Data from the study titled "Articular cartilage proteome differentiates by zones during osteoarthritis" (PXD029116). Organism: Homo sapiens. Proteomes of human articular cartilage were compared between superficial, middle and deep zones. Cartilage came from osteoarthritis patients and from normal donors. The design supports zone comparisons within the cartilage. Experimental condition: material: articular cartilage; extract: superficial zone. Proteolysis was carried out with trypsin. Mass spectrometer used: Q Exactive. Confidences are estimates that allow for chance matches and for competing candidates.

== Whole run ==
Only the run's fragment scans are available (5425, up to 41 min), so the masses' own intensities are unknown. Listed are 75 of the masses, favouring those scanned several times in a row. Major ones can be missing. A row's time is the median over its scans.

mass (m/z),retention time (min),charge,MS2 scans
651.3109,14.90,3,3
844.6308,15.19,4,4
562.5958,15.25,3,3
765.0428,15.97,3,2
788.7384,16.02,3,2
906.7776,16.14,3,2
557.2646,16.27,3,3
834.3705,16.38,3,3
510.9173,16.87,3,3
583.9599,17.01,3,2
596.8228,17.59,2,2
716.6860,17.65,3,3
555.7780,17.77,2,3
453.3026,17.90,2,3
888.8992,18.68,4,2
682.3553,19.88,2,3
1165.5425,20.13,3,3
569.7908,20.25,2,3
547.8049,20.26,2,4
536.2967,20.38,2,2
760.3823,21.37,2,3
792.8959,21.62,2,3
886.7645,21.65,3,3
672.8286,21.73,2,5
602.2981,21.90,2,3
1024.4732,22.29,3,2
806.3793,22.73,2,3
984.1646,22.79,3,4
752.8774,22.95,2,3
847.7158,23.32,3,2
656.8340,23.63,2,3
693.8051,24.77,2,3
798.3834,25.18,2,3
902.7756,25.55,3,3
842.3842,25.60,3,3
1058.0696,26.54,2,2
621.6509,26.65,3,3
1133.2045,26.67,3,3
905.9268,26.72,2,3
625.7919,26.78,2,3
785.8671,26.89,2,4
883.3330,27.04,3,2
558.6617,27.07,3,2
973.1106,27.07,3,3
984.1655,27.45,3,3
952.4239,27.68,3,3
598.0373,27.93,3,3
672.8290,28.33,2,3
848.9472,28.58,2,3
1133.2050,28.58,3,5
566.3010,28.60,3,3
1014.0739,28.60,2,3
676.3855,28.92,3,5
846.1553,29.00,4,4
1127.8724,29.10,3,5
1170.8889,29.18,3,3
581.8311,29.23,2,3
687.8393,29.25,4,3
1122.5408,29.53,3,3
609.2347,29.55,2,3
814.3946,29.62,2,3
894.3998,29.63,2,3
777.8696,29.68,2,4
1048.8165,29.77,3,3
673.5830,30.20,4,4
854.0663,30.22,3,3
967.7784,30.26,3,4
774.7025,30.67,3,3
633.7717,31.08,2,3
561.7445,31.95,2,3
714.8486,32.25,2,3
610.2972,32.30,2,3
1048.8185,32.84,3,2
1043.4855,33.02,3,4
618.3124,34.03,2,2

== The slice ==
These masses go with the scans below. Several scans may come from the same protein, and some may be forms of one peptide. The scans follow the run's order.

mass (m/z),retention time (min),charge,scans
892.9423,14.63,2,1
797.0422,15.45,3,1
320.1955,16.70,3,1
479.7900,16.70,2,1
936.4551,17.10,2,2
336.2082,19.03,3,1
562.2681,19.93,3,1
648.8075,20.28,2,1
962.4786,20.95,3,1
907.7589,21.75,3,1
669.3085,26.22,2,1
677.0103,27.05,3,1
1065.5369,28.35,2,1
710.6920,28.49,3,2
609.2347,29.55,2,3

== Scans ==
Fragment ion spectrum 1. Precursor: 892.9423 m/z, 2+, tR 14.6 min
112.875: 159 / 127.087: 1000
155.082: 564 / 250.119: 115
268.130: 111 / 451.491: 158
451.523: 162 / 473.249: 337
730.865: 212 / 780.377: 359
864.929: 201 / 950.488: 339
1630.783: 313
Match: GPP(ox)GPP(ox)GKDGLP(ox)GHP(ox)GQR
Posterior probability: 35%
Also possible: something else (65%)
From: Collagen alpha-1(XI) chain (COL11A1, P12107) (or a close relative), if the peptide is right
Assigned peaks: a2 = 127.09, b2 = 155.08, b3-H2O = 250.12, b3 = 268.13, y4 = 473.25, y14^2 = 730.87, y7 = 780.38, y9 = 950.49, y16 = 1630.78

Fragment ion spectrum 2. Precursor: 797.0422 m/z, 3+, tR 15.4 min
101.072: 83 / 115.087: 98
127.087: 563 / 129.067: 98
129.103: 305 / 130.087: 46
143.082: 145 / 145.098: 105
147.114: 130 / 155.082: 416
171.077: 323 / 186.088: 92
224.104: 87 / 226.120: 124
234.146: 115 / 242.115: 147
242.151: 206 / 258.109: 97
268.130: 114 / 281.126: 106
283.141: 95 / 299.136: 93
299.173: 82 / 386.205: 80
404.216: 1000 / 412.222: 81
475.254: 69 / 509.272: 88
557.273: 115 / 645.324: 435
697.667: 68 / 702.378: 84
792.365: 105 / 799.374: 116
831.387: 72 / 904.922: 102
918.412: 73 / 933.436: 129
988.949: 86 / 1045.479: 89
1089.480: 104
Match: GPSGPQGPGGP(ox)P(ox)GPKGNSGEP(ox)GAP(ox)GSK
Posterior probability: 30%
Also possible: GPSGPQGPGGPP(ox)GP(ox)KGNSGEP(ox)GAP(ox)GSK (25%); GPSGPQGP(ox)GGPP(ox)GPKGNSGEP(ox)GAP(ox)GSK (15%); something else (30%)
Too few site-determining ions to place the modification firmly.
From: Collagen alpha-1(I) chain (COL1A1, P02452), if the peptide is right
Assigned peaks (top candidate): imm Q = 101.07, a2 = 127.09, GA internal = 129.07, y1-H2O = 129.10, y1-NH3 = 130.09, GP(ox)-CO internal = 143.08, y1 = 147.11, b2 = 155.08, GP(ox) internal = 171.08, QG internal = 186.09, b3-H2O = 224.10, PQ internal = 226.12, y2 = 234.15, b3 = 242.12, P(ox)GS internal = 258.11, P(ox)GP internal = 268.13, b4-H2O = 281.13, GPQ internal = 283.14, b4 = 299.14, y4-H2O = 386.21, y4 = 404.22, y5 = 475.25, P(ox)P(ox)GPK internal = 509.27, y7 = 645.32, b10 = 792.37, y17^2 = 799.37, y9 = 831.39, y20^2 = 904.92, y10 = 918.41, y21^2 = 933.44, y22-NH3^2 = 988.95, y12 = 1089.48

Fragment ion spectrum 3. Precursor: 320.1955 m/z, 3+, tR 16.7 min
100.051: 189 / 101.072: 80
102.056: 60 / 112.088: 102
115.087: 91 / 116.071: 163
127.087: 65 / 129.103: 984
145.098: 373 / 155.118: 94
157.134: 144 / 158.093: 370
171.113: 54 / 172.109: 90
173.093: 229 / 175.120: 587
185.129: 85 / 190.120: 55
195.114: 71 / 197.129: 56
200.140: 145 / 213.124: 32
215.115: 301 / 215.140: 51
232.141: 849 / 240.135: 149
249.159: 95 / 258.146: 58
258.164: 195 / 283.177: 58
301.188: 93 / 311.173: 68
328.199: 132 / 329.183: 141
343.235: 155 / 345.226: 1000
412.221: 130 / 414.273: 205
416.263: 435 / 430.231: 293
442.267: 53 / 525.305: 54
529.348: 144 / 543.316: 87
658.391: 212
Match: TAKEIALGR
Posterior probability: 99%
Also possible: none close
From: Cartilage intermediate layer protein 1 (CILP, O75339)
Assigned peaks: imm E = 102.06, imm R-NH3 = 112.09, a2 = 145.10, IA-CO internal = 157.13, y1-NH3 = 158.09, LG internal = 171.11, b2 = 173.09, y1 = 175.12, IA internal = 185.13, AK internal = 200.14, y2-NH3 = 215.12, y2 = 232.14, KE-H2O internal = 240.14, KE internal = 258.15, b3-H2O = 283.18, b3 = 301.19, AKE-H2O internal = 311.17, y3-NH3 = 328.20, AKE internal = 329.18, y3 = 345.23, b4-H2O = 412.22, y4 = 416.26, b4 = 430.23, AKEI internal = 442.27, b5-H2O = 525.31, y5 = 529.35, b5 = 543.32, y6 = 658.39

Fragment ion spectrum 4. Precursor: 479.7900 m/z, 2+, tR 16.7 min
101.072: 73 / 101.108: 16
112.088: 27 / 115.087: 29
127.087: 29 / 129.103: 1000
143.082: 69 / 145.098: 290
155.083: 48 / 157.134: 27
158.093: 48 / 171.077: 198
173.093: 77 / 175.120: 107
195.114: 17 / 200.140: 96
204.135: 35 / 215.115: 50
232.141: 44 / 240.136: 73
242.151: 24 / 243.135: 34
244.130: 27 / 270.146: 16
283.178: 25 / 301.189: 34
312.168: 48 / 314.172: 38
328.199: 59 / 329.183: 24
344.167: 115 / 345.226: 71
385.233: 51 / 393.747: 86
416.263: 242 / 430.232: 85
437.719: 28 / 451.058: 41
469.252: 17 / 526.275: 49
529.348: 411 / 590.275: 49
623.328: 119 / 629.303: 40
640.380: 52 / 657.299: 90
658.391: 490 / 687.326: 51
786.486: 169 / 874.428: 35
The same neutral mass as scan 3, in a different charge state and at about the same time. Recurring here: that scan's b3, b4, y1, y2, y3, y4, y5 and y6.
Match: TAKEIALGR
Posterior probability: 99%
Also possible: none close
From: Cartilage intermediate layer protein 1 (CILP, O75339)
Assigned peaks: imm K = 101.11, imm R-NH3 = 112.09, a2 = 145.10, b2-H2O = 155.08, y1-NH3 = 158.09, b2 = 173.09, y1 = 175.12, AK internal = 200.14, y2-NH3 = 215.12, y2 = 232.14, ALG internal = 242.15, EI internal = 243.14, b3-H2O = 283.18, b3 = 301.19, EIA internal = 314.17, y3-NH3 = 328.20, AKE internal = 329.18, y3 = 345.23, y7-NH3^2 = 385.23, y7^2 = 393.75, y4 = 416.26, b4 = 430.23, y5 = 529.35, y6-H2O = 640.38, y6 = 658.39, y7 = 786.49

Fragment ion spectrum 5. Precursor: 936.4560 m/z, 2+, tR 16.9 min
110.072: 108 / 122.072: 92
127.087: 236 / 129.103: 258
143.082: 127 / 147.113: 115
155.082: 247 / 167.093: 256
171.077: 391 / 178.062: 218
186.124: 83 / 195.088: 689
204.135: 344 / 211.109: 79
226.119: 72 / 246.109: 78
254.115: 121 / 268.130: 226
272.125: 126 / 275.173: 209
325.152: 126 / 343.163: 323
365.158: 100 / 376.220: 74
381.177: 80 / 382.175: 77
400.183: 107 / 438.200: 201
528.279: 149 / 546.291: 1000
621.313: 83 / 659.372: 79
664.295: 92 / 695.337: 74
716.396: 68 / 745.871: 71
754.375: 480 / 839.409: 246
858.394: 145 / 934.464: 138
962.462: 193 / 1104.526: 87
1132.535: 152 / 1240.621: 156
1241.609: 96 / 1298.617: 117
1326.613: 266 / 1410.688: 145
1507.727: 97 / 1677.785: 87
Match: GHP(ox)GPP(ox)GPP(ox)GEQGLP(ox)GTAGK
Posterior probability: 70%
Also possible: something else (30%)
From: Collagen alpha-2(XI) chain (COL11A2, P13942), if the peptide is right
Assigned peaks: imm H = 110.07, GP-CO internal = 127.09, y1-H2O = 129.10, P(ox)G-CO internal = 143.08, y1 = 147.11, GP internal = 155.08, a2 = 167.09, P(ox)G internal = 171.08, y2-H2O = 186.12, b2 = 195.09, y2 = 204.14, PP(ox) internal = 211.11, P(ox)GT-H2O internal = 254.12, P(ox)GP internal = 268.13, P(ox)GT internal = 272.13, y3 = 275.17, GPP(ox)G internal = 325.15, P(ox)GTA internal = 343.16, b4 = 365.16, y4 = 376.22, P(ox)GPP(ox) internal = 381.18, P(ox)GTAG internal = 400.18, P(ox)GPP(ox)G internal = 438.20, y6-H2O = 528.28, y6 = 546.29, y7 = 659.37, y8 = 716.40, y16^2 = 754.38, y18^2 = 839.41, y13 = 1240.62, a14 = 1298.62, b14 = 1326.61, y15 = 1410.69

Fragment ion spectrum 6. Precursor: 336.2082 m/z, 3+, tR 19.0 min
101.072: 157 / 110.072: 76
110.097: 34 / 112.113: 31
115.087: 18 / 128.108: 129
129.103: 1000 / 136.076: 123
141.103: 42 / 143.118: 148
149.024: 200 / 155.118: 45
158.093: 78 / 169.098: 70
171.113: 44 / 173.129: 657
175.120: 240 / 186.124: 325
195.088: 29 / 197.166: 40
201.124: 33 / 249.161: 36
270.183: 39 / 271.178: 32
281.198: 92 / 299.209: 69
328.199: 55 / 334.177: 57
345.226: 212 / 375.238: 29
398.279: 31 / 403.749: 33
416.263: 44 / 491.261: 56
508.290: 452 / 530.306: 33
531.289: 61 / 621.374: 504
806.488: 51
Match: TVGKLYGIR
Posterior probability: 99%
Also possible: none close
From: Cartilage intermediate layer protein 1 (CILP, O75339)
Assigned peaks: imm Y = 136.08, GI-CO internal = 143.12, y1-NH3 = 158.09, GI internal = 171.11, a2 = 173.13, y1 = 175.12, GK internal = 186.12, b2 = 201.12, y2-NH3 = 271.18, GKL internal = 299.21, y3-NH3 = 328.20, LYG internal = 334.18, y3 = 345.23, y6^2 = 375.24, VGKL internal = 398.28, y7^2 = 403.75, y4-NH3 = 491.26, y4 = 508.29, y5 = 621.37, y7 = 806.49

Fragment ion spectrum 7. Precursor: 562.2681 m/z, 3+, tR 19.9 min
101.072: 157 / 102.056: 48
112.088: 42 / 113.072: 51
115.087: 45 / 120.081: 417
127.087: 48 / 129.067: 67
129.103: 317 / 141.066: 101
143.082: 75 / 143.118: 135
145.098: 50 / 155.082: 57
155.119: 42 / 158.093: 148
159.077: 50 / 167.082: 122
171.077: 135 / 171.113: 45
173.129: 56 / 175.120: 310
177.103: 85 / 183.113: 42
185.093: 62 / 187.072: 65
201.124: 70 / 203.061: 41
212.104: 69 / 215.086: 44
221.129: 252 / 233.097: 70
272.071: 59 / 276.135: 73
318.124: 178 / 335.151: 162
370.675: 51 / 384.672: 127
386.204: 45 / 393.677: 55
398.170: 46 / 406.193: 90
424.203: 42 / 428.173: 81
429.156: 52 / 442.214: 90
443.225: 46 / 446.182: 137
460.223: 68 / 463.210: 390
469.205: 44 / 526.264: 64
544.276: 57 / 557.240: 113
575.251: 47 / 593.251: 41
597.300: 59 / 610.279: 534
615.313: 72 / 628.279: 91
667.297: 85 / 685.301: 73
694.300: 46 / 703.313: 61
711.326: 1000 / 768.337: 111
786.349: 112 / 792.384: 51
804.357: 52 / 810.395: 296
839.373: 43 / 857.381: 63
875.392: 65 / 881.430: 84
Match: EMKADAGTAVTFQC(cam)R
Posterior probability: 99%
Also possible: none close
From: Cartilage intermediate layer protein 2 (CILP2, Q8IUL8)
Assigned peaks: imm Q = 101.07, a1 = 102.06, imm R-NH3 = 112.09, imm F = 120.08, AG internal = 129.07, GT-H2O internal = 141.07, AV-CO internal = 143.12, y1-NH3 = 158.09, GT internal = 159.08, AV internal = 171.11, VT-CO internal = 173.13, y1 = 175.12, VT-H2O internal = 183.11, AD internal = 187.07, VT internal = 201.12, a2 = 233.10, FQ internal = 276.14, y2-NH3 = 318.12, y2 = 335.15, KADA internal = 386.20, b8-H2O^2 = 393.68, b4-H2O = 442.21, y3-NH3 = 446.18, b4 = 460.22, y3 = 463.21, b5-H2O = 557.24, b5 = 575.25, y4-NH3 = 593.25, y4 = 610.28, b6-H2O = 628.28, b7-H2O = 685.30, y5-NH3 = 694.30, b7 = 703.31, y5 = 711.33, b8-H2O = 786.35, y6-H2O = 792.38, b8 = 804.36, y6 = 810.40, b9-H2O = 857.38, b9 = 875.39, y7 = 881.43

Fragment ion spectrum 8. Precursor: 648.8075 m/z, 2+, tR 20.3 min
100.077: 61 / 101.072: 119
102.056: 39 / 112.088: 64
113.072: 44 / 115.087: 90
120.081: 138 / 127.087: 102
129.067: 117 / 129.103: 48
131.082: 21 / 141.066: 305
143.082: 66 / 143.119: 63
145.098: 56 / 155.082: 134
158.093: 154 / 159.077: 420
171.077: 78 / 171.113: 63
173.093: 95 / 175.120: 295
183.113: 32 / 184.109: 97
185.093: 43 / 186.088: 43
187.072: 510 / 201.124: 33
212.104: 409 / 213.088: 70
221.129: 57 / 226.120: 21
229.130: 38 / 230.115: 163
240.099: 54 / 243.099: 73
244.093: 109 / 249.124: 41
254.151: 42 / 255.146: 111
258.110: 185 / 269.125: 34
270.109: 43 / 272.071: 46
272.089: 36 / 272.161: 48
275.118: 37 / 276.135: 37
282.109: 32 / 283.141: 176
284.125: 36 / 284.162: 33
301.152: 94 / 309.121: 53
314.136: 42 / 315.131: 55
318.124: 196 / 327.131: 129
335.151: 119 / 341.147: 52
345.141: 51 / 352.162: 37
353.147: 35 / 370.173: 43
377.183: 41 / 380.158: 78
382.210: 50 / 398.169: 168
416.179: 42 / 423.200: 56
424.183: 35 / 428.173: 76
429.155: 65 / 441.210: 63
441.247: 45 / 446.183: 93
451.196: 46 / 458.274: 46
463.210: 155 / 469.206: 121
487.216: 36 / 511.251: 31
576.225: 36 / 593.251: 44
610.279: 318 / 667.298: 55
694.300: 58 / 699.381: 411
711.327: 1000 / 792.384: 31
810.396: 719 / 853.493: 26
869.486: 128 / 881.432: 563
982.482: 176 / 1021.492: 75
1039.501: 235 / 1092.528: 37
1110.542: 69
Compared with scan 7, the neutral mass is about 388.18 Da lighter. The peaks in common include that scan's y1, y2, y3, y4, y5, y6 and y7. Shifted by that mass: scan 7's b5 to 187.07 (b2 here), b7 to 315.13 (b4 here), b8 to 416.18 (b5 here), b9 to 487.22 (b6 here).
Match: ADAGTAVTFQC(cam)R
Posterior probability: 99%
Also possible: none close
From: Cartilage intermediate layer protein 2 (CILP2, Q8IUL8)
Assigned peaks: imm Q = 101.07, imm R-NH3 = 112.09, imm F = 120.08, AG internal = 129.07, AV-CO internal = 143.12, TA-CO internal = 145.10, TA-H2O internal = 155.08, y1-NH3 = 158.09, a2 = 159.08, AV internal = 171.11, TA internal = 173.09, y1 = 175.12, VT-H2O internal = 183.11, b2 = 187.07, VT internal = 201.12, TF-CO internal = 221.13, a3 = 230.12, b3-H2O = 240.10, DAG internal = 244.09, TF internal = 249.12, TAV-H2O internal = 254.15, b3 = 258.11, TAV internal = 272.16, FQ internal = 276.14, AGTA internal = 301.15, b4 = 315.13, y2-NH3 = 318.12, y2 = 335.15, DAGT internal = 345.14, TFQ internal = 377.18, b5-H2O = 398.17, b5 = 416.18, y3-NH3 = 446.18, y3 = 463.21, b6-H2O = 469.21, b6 = 487.22, y9-H2O^2 = 511.25, y4-NH3 = 593.25, y4 = 610.28, y5-NH3 = 694.30, y5 = 711.33, y6-H2O = 792.38, y6 = 810.40, y7 = 881.43, y8 = 982.48, y9-H2O = 1021.49, y9 = 1039.50, y10-H2O = 1092.53, y10 = 1110.54

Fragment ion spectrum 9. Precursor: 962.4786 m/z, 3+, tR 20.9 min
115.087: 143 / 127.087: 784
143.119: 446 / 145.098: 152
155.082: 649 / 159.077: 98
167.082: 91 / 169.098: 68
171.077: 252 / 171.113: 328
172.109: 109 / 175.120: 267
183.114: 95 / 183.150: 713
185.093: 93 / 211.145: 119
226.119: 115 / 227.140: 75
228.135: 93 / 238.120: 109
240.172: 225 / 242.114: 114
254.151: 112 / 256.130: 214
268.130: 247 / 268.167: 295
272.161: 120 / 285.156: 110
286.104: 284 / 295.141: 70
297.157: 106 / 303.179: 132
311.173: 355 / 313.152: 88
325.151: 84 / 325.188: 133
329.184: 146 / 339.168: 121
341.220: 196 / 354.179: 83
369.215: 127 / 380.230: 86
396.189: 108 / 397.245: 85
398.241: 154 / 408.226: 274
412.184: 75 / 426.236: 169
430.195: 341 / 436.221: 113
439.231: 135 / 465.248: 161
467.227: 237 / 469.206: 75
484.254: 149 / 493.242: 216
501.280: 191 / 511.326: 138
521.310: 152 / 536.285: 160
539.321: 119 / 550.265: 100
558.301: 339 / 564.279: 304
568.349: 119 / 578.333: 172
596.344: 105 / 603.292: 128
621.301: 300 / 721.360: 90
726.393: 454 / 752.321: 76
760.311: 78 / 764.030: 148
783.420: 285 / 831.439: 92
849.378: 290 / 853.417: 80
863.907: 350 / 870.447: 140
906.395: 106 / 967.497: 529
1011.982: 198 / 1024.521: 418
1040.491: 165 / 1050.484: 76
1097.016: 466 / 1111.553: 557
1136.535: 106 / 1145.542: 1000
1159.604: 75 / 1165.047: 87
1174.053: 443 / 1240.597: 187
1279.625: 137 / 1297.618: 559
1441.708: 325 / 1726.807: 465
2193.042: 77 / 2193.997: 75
Match: no reliable match

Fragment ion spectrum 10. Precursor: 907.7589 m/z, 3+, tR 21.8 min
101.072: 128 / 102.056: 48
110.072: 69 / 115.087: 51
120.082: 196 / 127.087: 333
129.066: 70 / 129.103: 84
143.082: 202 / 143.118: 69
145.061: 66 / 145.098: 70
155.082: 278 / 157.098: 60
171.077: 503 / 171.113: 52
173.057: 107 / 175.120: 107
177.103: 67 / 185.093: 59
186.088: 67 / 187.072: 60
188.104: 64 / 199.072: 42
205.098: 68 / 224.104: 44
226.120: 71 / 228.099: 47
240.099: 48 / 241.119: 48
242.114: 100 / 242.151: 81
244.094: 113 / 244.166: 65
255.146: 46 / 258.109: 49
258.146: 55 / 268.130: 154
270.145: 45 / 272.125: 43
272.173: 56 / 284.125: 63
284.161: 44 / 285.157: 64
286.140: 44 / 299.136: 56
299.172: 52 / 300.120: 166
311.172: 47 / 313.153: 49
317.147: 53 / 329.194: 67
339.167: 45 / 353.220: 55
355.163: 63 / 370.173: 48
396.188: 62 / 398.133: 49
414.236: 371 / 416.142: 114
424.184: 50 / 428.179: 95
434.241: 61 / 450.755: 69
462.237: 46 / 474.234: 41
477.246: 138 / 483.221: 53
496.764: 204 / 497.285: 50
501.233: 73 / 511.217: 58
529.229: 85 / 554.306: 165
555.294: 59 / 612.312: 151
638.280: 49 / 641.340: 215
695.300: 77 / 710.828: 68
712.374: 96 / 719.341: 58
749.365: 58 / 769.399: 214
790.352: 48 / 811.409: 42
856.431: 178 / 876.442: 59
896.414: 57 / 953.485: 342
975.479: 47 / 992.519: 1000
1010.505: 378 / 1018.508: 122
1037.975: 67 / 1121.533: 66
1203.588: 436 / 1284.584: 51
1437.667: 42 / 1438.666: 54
Match: GFSGLQGP(ox)P(ox)GPP(ox)GSP(ox)GEQGPSGASGPAGPR
Posterior probability: 55%
Also possible: GFSGLQGPP(ox)GP(ox)P(ox)GSP(ox)GEQGPSGASGPAGPR (15%); something else (30%)
Too few site-determining ions to place the modification firmly.
From: Collagen alpha-1(I) chain (COL1A1, P02452), if the peptide is right
Assigned peaks (top candidate): imm Q = 101.07, imm E = 102.06, imm F = 120.08, y1 = 175.12, a2 = 177.10, b2 = 205.10, GPS-H2O internal = 224.10, GPA internal = 226.12, P(ox)GS-H2O internal = 240.10, GPS internal = 242.11, y2-NH3 = 255.15, P(ox)GS internal = 258.11, SGL internal = 258.15, P(ox)GP internal = 268.13, y2 = 272.17, GP(ox)P(ox) internal = 284.13, QGP(ox) internal = 299.14, GLQ internal = 299.17, P(ox)GE internal = 300.12, PSGA internal = 313.15, y3 = 329.19, PP(ox)GS internal = 355.16, QGPS internal = 370.17, P(ox)GEQ internal = 428.18, a5 = 434.24, b5 = 462.24, y11^2 = 477.25, y5 = 497.29, y6 = 554.31, y7 = 641.34, y16-NH3^2 = 710.83, y8 = 712.37, y16^2 = 719.34, y9 = 769.40, y10 = 856.43, y20^2 = 896.41, y11 = 953.49, y12 = 1010.51, y23^2 = 1037.98, y13-NH3 = 1121.53, b14 = 1284.58, y16 = 1437.67, y16 M+1 = 1438.67

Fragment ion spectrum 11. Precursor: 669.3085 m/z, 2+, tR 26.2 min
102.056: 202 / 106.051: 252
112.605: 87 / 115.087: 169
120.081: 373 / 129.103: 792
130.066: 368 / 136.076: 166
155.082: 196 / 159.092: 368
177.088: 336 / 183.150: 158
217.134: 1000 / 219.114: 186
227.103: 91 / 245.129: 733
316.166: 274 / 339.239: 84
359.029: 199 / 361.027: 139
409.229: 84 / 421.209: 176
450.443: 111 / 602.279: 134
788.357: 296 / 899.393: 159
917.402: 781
Match: KAADDTWEPFAS
Posterior probability: 90%
Also possible: none close
From: Transthyretin (TTR, P02766)
Assigned peaks: imm E = 102.06, y1 = 106.05, imm F = 120.08, imm W = 159.09, y2 = 177.09, PFA internal = 316.17, y4 = 421.21, b6 = 602.28, b7 = 788.36, b8-H2O = 899.39, b8 = 917.40

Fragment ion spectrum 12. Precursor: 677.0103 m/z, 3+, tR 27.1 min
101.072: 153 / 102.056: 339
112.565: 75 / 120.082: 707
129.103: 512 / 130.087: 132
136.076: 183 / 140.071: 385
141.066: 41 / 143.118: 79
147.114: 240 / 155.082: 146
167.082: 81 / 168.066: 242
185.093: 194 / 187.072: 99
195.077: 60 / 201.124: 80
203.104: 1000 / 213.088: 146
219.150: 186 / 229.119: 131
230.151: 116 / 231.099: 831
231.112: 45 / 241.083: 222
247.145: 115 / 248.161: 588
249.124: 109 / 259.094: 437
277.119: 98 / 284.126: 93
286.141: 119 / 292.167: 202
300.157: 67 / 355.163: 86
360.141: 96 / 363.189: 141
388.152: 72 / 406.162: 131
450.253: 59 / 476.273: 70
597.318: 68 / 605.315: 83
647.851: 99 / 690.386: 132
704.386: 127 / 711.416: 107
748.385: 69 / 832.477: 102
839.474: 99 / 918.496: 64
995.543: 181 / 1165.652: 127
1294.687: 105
Match: TEEEFVEGIYKVEIDTK
Posterior probability: 99%
Also possible: none close
From: Transthyretin (TTR, P02766)
Assigned peaks: imm E = 102.06, imm F = 120.08, y1-H2O = 129.10, y1-NH3 = 130.09, imm Y = 136.08, y1 = 147.11, EG internal = 187.07, VE-CO internal = 201.12, a2 = 203.10, b2-H2O = 213.09, FV-CO internal = 219.15, VE internal = 229.12, y2-H2O = 230.15, b2 = 231.10, EE-H2O internal = 241.08, FV internal = 247.15, y2 = 248.16, EF-CO internal = 249.12, EE internal = 259.09, EF internal = 277.12, VEG internal = 286.14, YK internal = 292.17, EGI internal = 300.16, b3 = 360.14, y3 = 363.19, EEF-H2O internal = 388.15, EEF internal = 406.16, y4 = 476.27, y5 = 605.32, y11^2 = 647.85, y6 = 704.39, y7 = 832.48, y8 = 995.54, y10 = 1165.65, y11 = 1294.69

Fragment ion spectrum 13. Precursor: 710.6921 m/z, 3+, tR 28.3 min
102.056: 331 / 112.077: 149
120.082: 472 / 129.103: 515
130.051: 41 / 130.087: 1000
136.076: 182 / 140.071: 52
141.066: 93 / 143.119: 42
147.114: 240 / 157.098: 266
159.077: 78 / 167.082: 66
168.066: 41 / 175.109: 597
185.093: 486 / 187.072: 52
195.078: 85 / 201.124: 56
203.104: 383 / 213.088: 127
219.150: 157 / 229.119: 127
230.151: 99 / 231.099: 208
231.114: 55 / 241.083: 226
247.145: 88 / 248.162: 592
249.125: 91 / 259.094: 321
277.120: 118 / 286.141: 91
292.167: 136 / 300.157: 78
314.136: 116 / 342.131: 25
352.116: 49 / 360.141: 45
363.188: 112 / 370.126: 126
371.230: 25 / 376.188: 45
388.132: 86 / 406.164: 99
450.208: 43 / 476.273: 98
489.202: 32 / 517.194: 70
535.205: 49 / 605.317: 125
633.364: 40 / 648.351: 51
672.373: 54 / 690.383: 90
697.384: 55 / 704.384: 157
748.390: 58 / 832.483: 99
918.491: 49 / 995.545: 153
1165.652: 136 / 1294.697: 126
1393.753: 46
Relative to scan 12, the neutral mass is about 101.05 Da heavier. The peaks in common include that scan's y3, y4, y5, y6, y7, y8, y10 and y11.
Match: TTEEEFVEGIYKVEIDTK
Posterior probability: 99%
Also possible: none close
From: Transthyretin (TTR, P02766)
Assigned peaks: imm E = 102.06, imm F = 120.08, y1-H2O = 129.10, y1-NH3 = 130.09, imm Y = 136.08, y1 = 147.11, EG-CO internal = 159.08, a2 = 175.11, b2-H2O = 185.09, EG internal = 187.07, VE-CO internal = 201.12, b2 = 203.10, TE-H2O internal = 213.09, FV-CO internal = 219.15, VE internal = 229.12, y2-H2O = 230.15, TE internal = 231.10, EE-H2O internal = 241.08, FV internal = 247.15, y2 = 248.16, EF-CO internal = 249.13, EE internal = 259.09, EF internal = 277.12, VEG internal = 286.14, YK internal = 292.17, EGI internal = 300.16, b3-H2O = 314.14, TEE-H2O internal = 342.13, TEE internal = 360.14, y3 = 363.19, EFV internal = 376.19, EEF internal = 406.16, y4 = 476.27, EEEF internal = 535.21, y5 = 605.32, y12^2 = 697.38, y6 = 704.38, y7 = 832.48, y8 = 995.55, y10 = 1165.65, y11 = 1294.70, y12 = 1393.75

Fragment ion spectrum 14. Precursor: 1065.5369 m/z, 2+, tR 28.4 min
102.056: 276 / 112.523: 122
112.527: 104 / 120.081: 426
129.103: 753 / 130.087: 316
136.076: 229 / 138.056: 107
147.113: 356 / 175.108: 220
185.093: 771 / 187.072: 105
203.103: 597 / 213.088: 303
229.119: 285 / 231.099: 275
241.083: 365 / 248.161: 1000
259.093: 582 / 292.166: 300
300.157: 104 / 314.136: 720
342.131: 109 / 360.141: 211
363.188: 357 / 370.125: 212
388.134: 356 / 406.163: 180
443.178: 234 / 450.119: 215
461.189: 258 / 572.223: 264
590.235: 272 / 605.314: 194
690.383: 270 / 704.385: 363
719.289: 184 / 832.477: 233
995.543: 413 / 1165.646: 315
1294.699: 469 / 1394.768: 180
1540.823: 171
Same neutral mass as scan 13, in a different charge state and at about the same time. Shared peaks include that scan's y2, y3, y5, y6, y7, y8, y10 and y11.
Match: TTEEEFVEGIYKVEIDTK
Posterior probability: 99%
Also possible: none close
From: Transthyretin (TTR, P02766)
Assigned peaks: imm E = 102.06, imm F = 120.08, y1-H2O = 129.10, y1-NH3 = 130.09, imm Y = 136.08, y1 = 147.11, a2 = 175.11, b2-H2O = 185.09, EG internal = 187.07, b2 = 203.10, TE-H2O internal = 213.09, VE internal = 229.12, TE internal = 231.10, EE-H2O internal = 241.08, y2 = 248.16, EE internal = 259.09, YK internal = 292.17, EGI internal = 300.16, b3-H2O = 314.14, TEE-H2O internal = 342.13, TEE internal = 360.14, y3 = 363.19, EEE-H2O internal = 370.13, EEE internal = 388.13, EEF internal = 406.16, b4-H2O = 443.18, b4 = 461.19, b5-H2O = 572.22, b5 = 590.24, y5 = 605.31, y6 = 704.39, b6-H2O = 719.29, y7 = 832.48, y8 = 995.54, y10 = 1165.65, y11 = 1294.70, y13 = 1540.82

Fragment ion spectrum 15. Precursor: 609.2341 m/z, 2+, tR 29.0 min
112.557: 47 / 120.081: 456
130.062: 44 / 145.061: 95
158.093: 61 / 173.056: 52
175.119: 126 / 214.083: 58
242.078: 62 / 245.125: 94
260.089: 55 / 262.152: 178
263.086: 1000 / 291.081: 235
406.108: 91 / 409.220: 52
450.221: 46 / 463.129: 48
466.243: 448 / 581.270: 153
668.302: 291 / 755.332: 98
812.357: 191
Match: C(pyrocam)FDGSSDGFSR
Posterior probability: 75%
Also possible: something else (25%)
From: Cartilage intermediate layer protein 2 (CILP2, Q8IUL8), if the peptide is right
Assigned peaks: imm F = 120.08, GS internal = 145.06, y1-NH3 = 158.09, DG internal = 173.06, y1 = 175.12, DGS-H2O internal = 242.08, y2-NH3 = 245.13, DGS internal = 260.09, y2 = 262.15, a2 = 263.09, b2 = 291.08, b3 = 406.11, y3 = 409.22, b4 = 463.13, y4 = 466.24, y5 = 581.27, y6 = 668.30, y7 = 755.33, y8 = 812.36

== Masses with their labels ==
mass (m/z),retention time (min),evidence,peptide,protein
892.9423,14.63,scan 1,GPP(ox)GPP(ox)GKDGLP(ox)GHP(ox)GQR (only a guess),"COL11A1 (or a close relative), if the peptide is right"
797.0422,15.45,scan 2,GPSGPQGPGGP(ox)P(ox)GPKGNSGEP(ox)GAP(ox)GSK (only a guess),"COL1A1, if the peptide is right"
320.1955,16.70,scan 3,TAKEIALGR,CILP
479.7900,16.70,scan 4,TAKEIALGR,CILP
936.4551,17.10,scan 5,GHP(ox)GPP(ox)GPP(ox)GEQGLP(ox)GTAGK (uncertain),"COL11A2, if the peptide is right"
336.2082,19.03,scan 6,TVGKLYGIR,CILP
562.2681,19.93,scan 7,EMKADAGTAVTFQC(cam)R,CILP2
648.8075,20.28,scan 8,ADAGTAVTFQC(cam)R,CILP2
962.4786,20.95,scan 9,unassigned,-
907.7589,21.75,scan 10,GFSGLQGP(ox)P(ox)GPP(ox)GSP(ox)GEQGPSGASGPAGPR (uncertain),"COL1A1, if the peptide is right"
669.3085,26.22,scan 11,KAADDTWEPFAS,TTR
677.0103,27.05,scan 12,TEEEFVEGIYKVEIDTK,TTR
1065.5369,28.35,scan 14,TTEEEFVEGIYKVEIDTK,TTR
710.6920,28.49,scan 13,TTEEEFVEGIYKVEIDTK,TTR
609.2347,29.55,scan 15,C(pyrocam)FDGSSDGFSR (uncertain),"CILP2, if the peptide is right"

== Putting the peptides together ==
- Scans 3, 4 and 6: 2 peptides of Cartilage intermediate layer protein 1 (CILP, O75339). These scans cover residues 980-988 and 1086-1094 of its 1184 residues.
- Scans 7 and 8: 2 peptides of Cartilage intermediate layer protein 2 (CILP2, Q8IUL8). These scans cover residues 1091-1105 of its 1156 residues. Scan 15 may belong here too.
- Scans 11, 12, 13 and 14: 3 peptides of Transthyretin (TTR, P02766). These scans cover residues 55-66 and 79-96 of its 147 residues.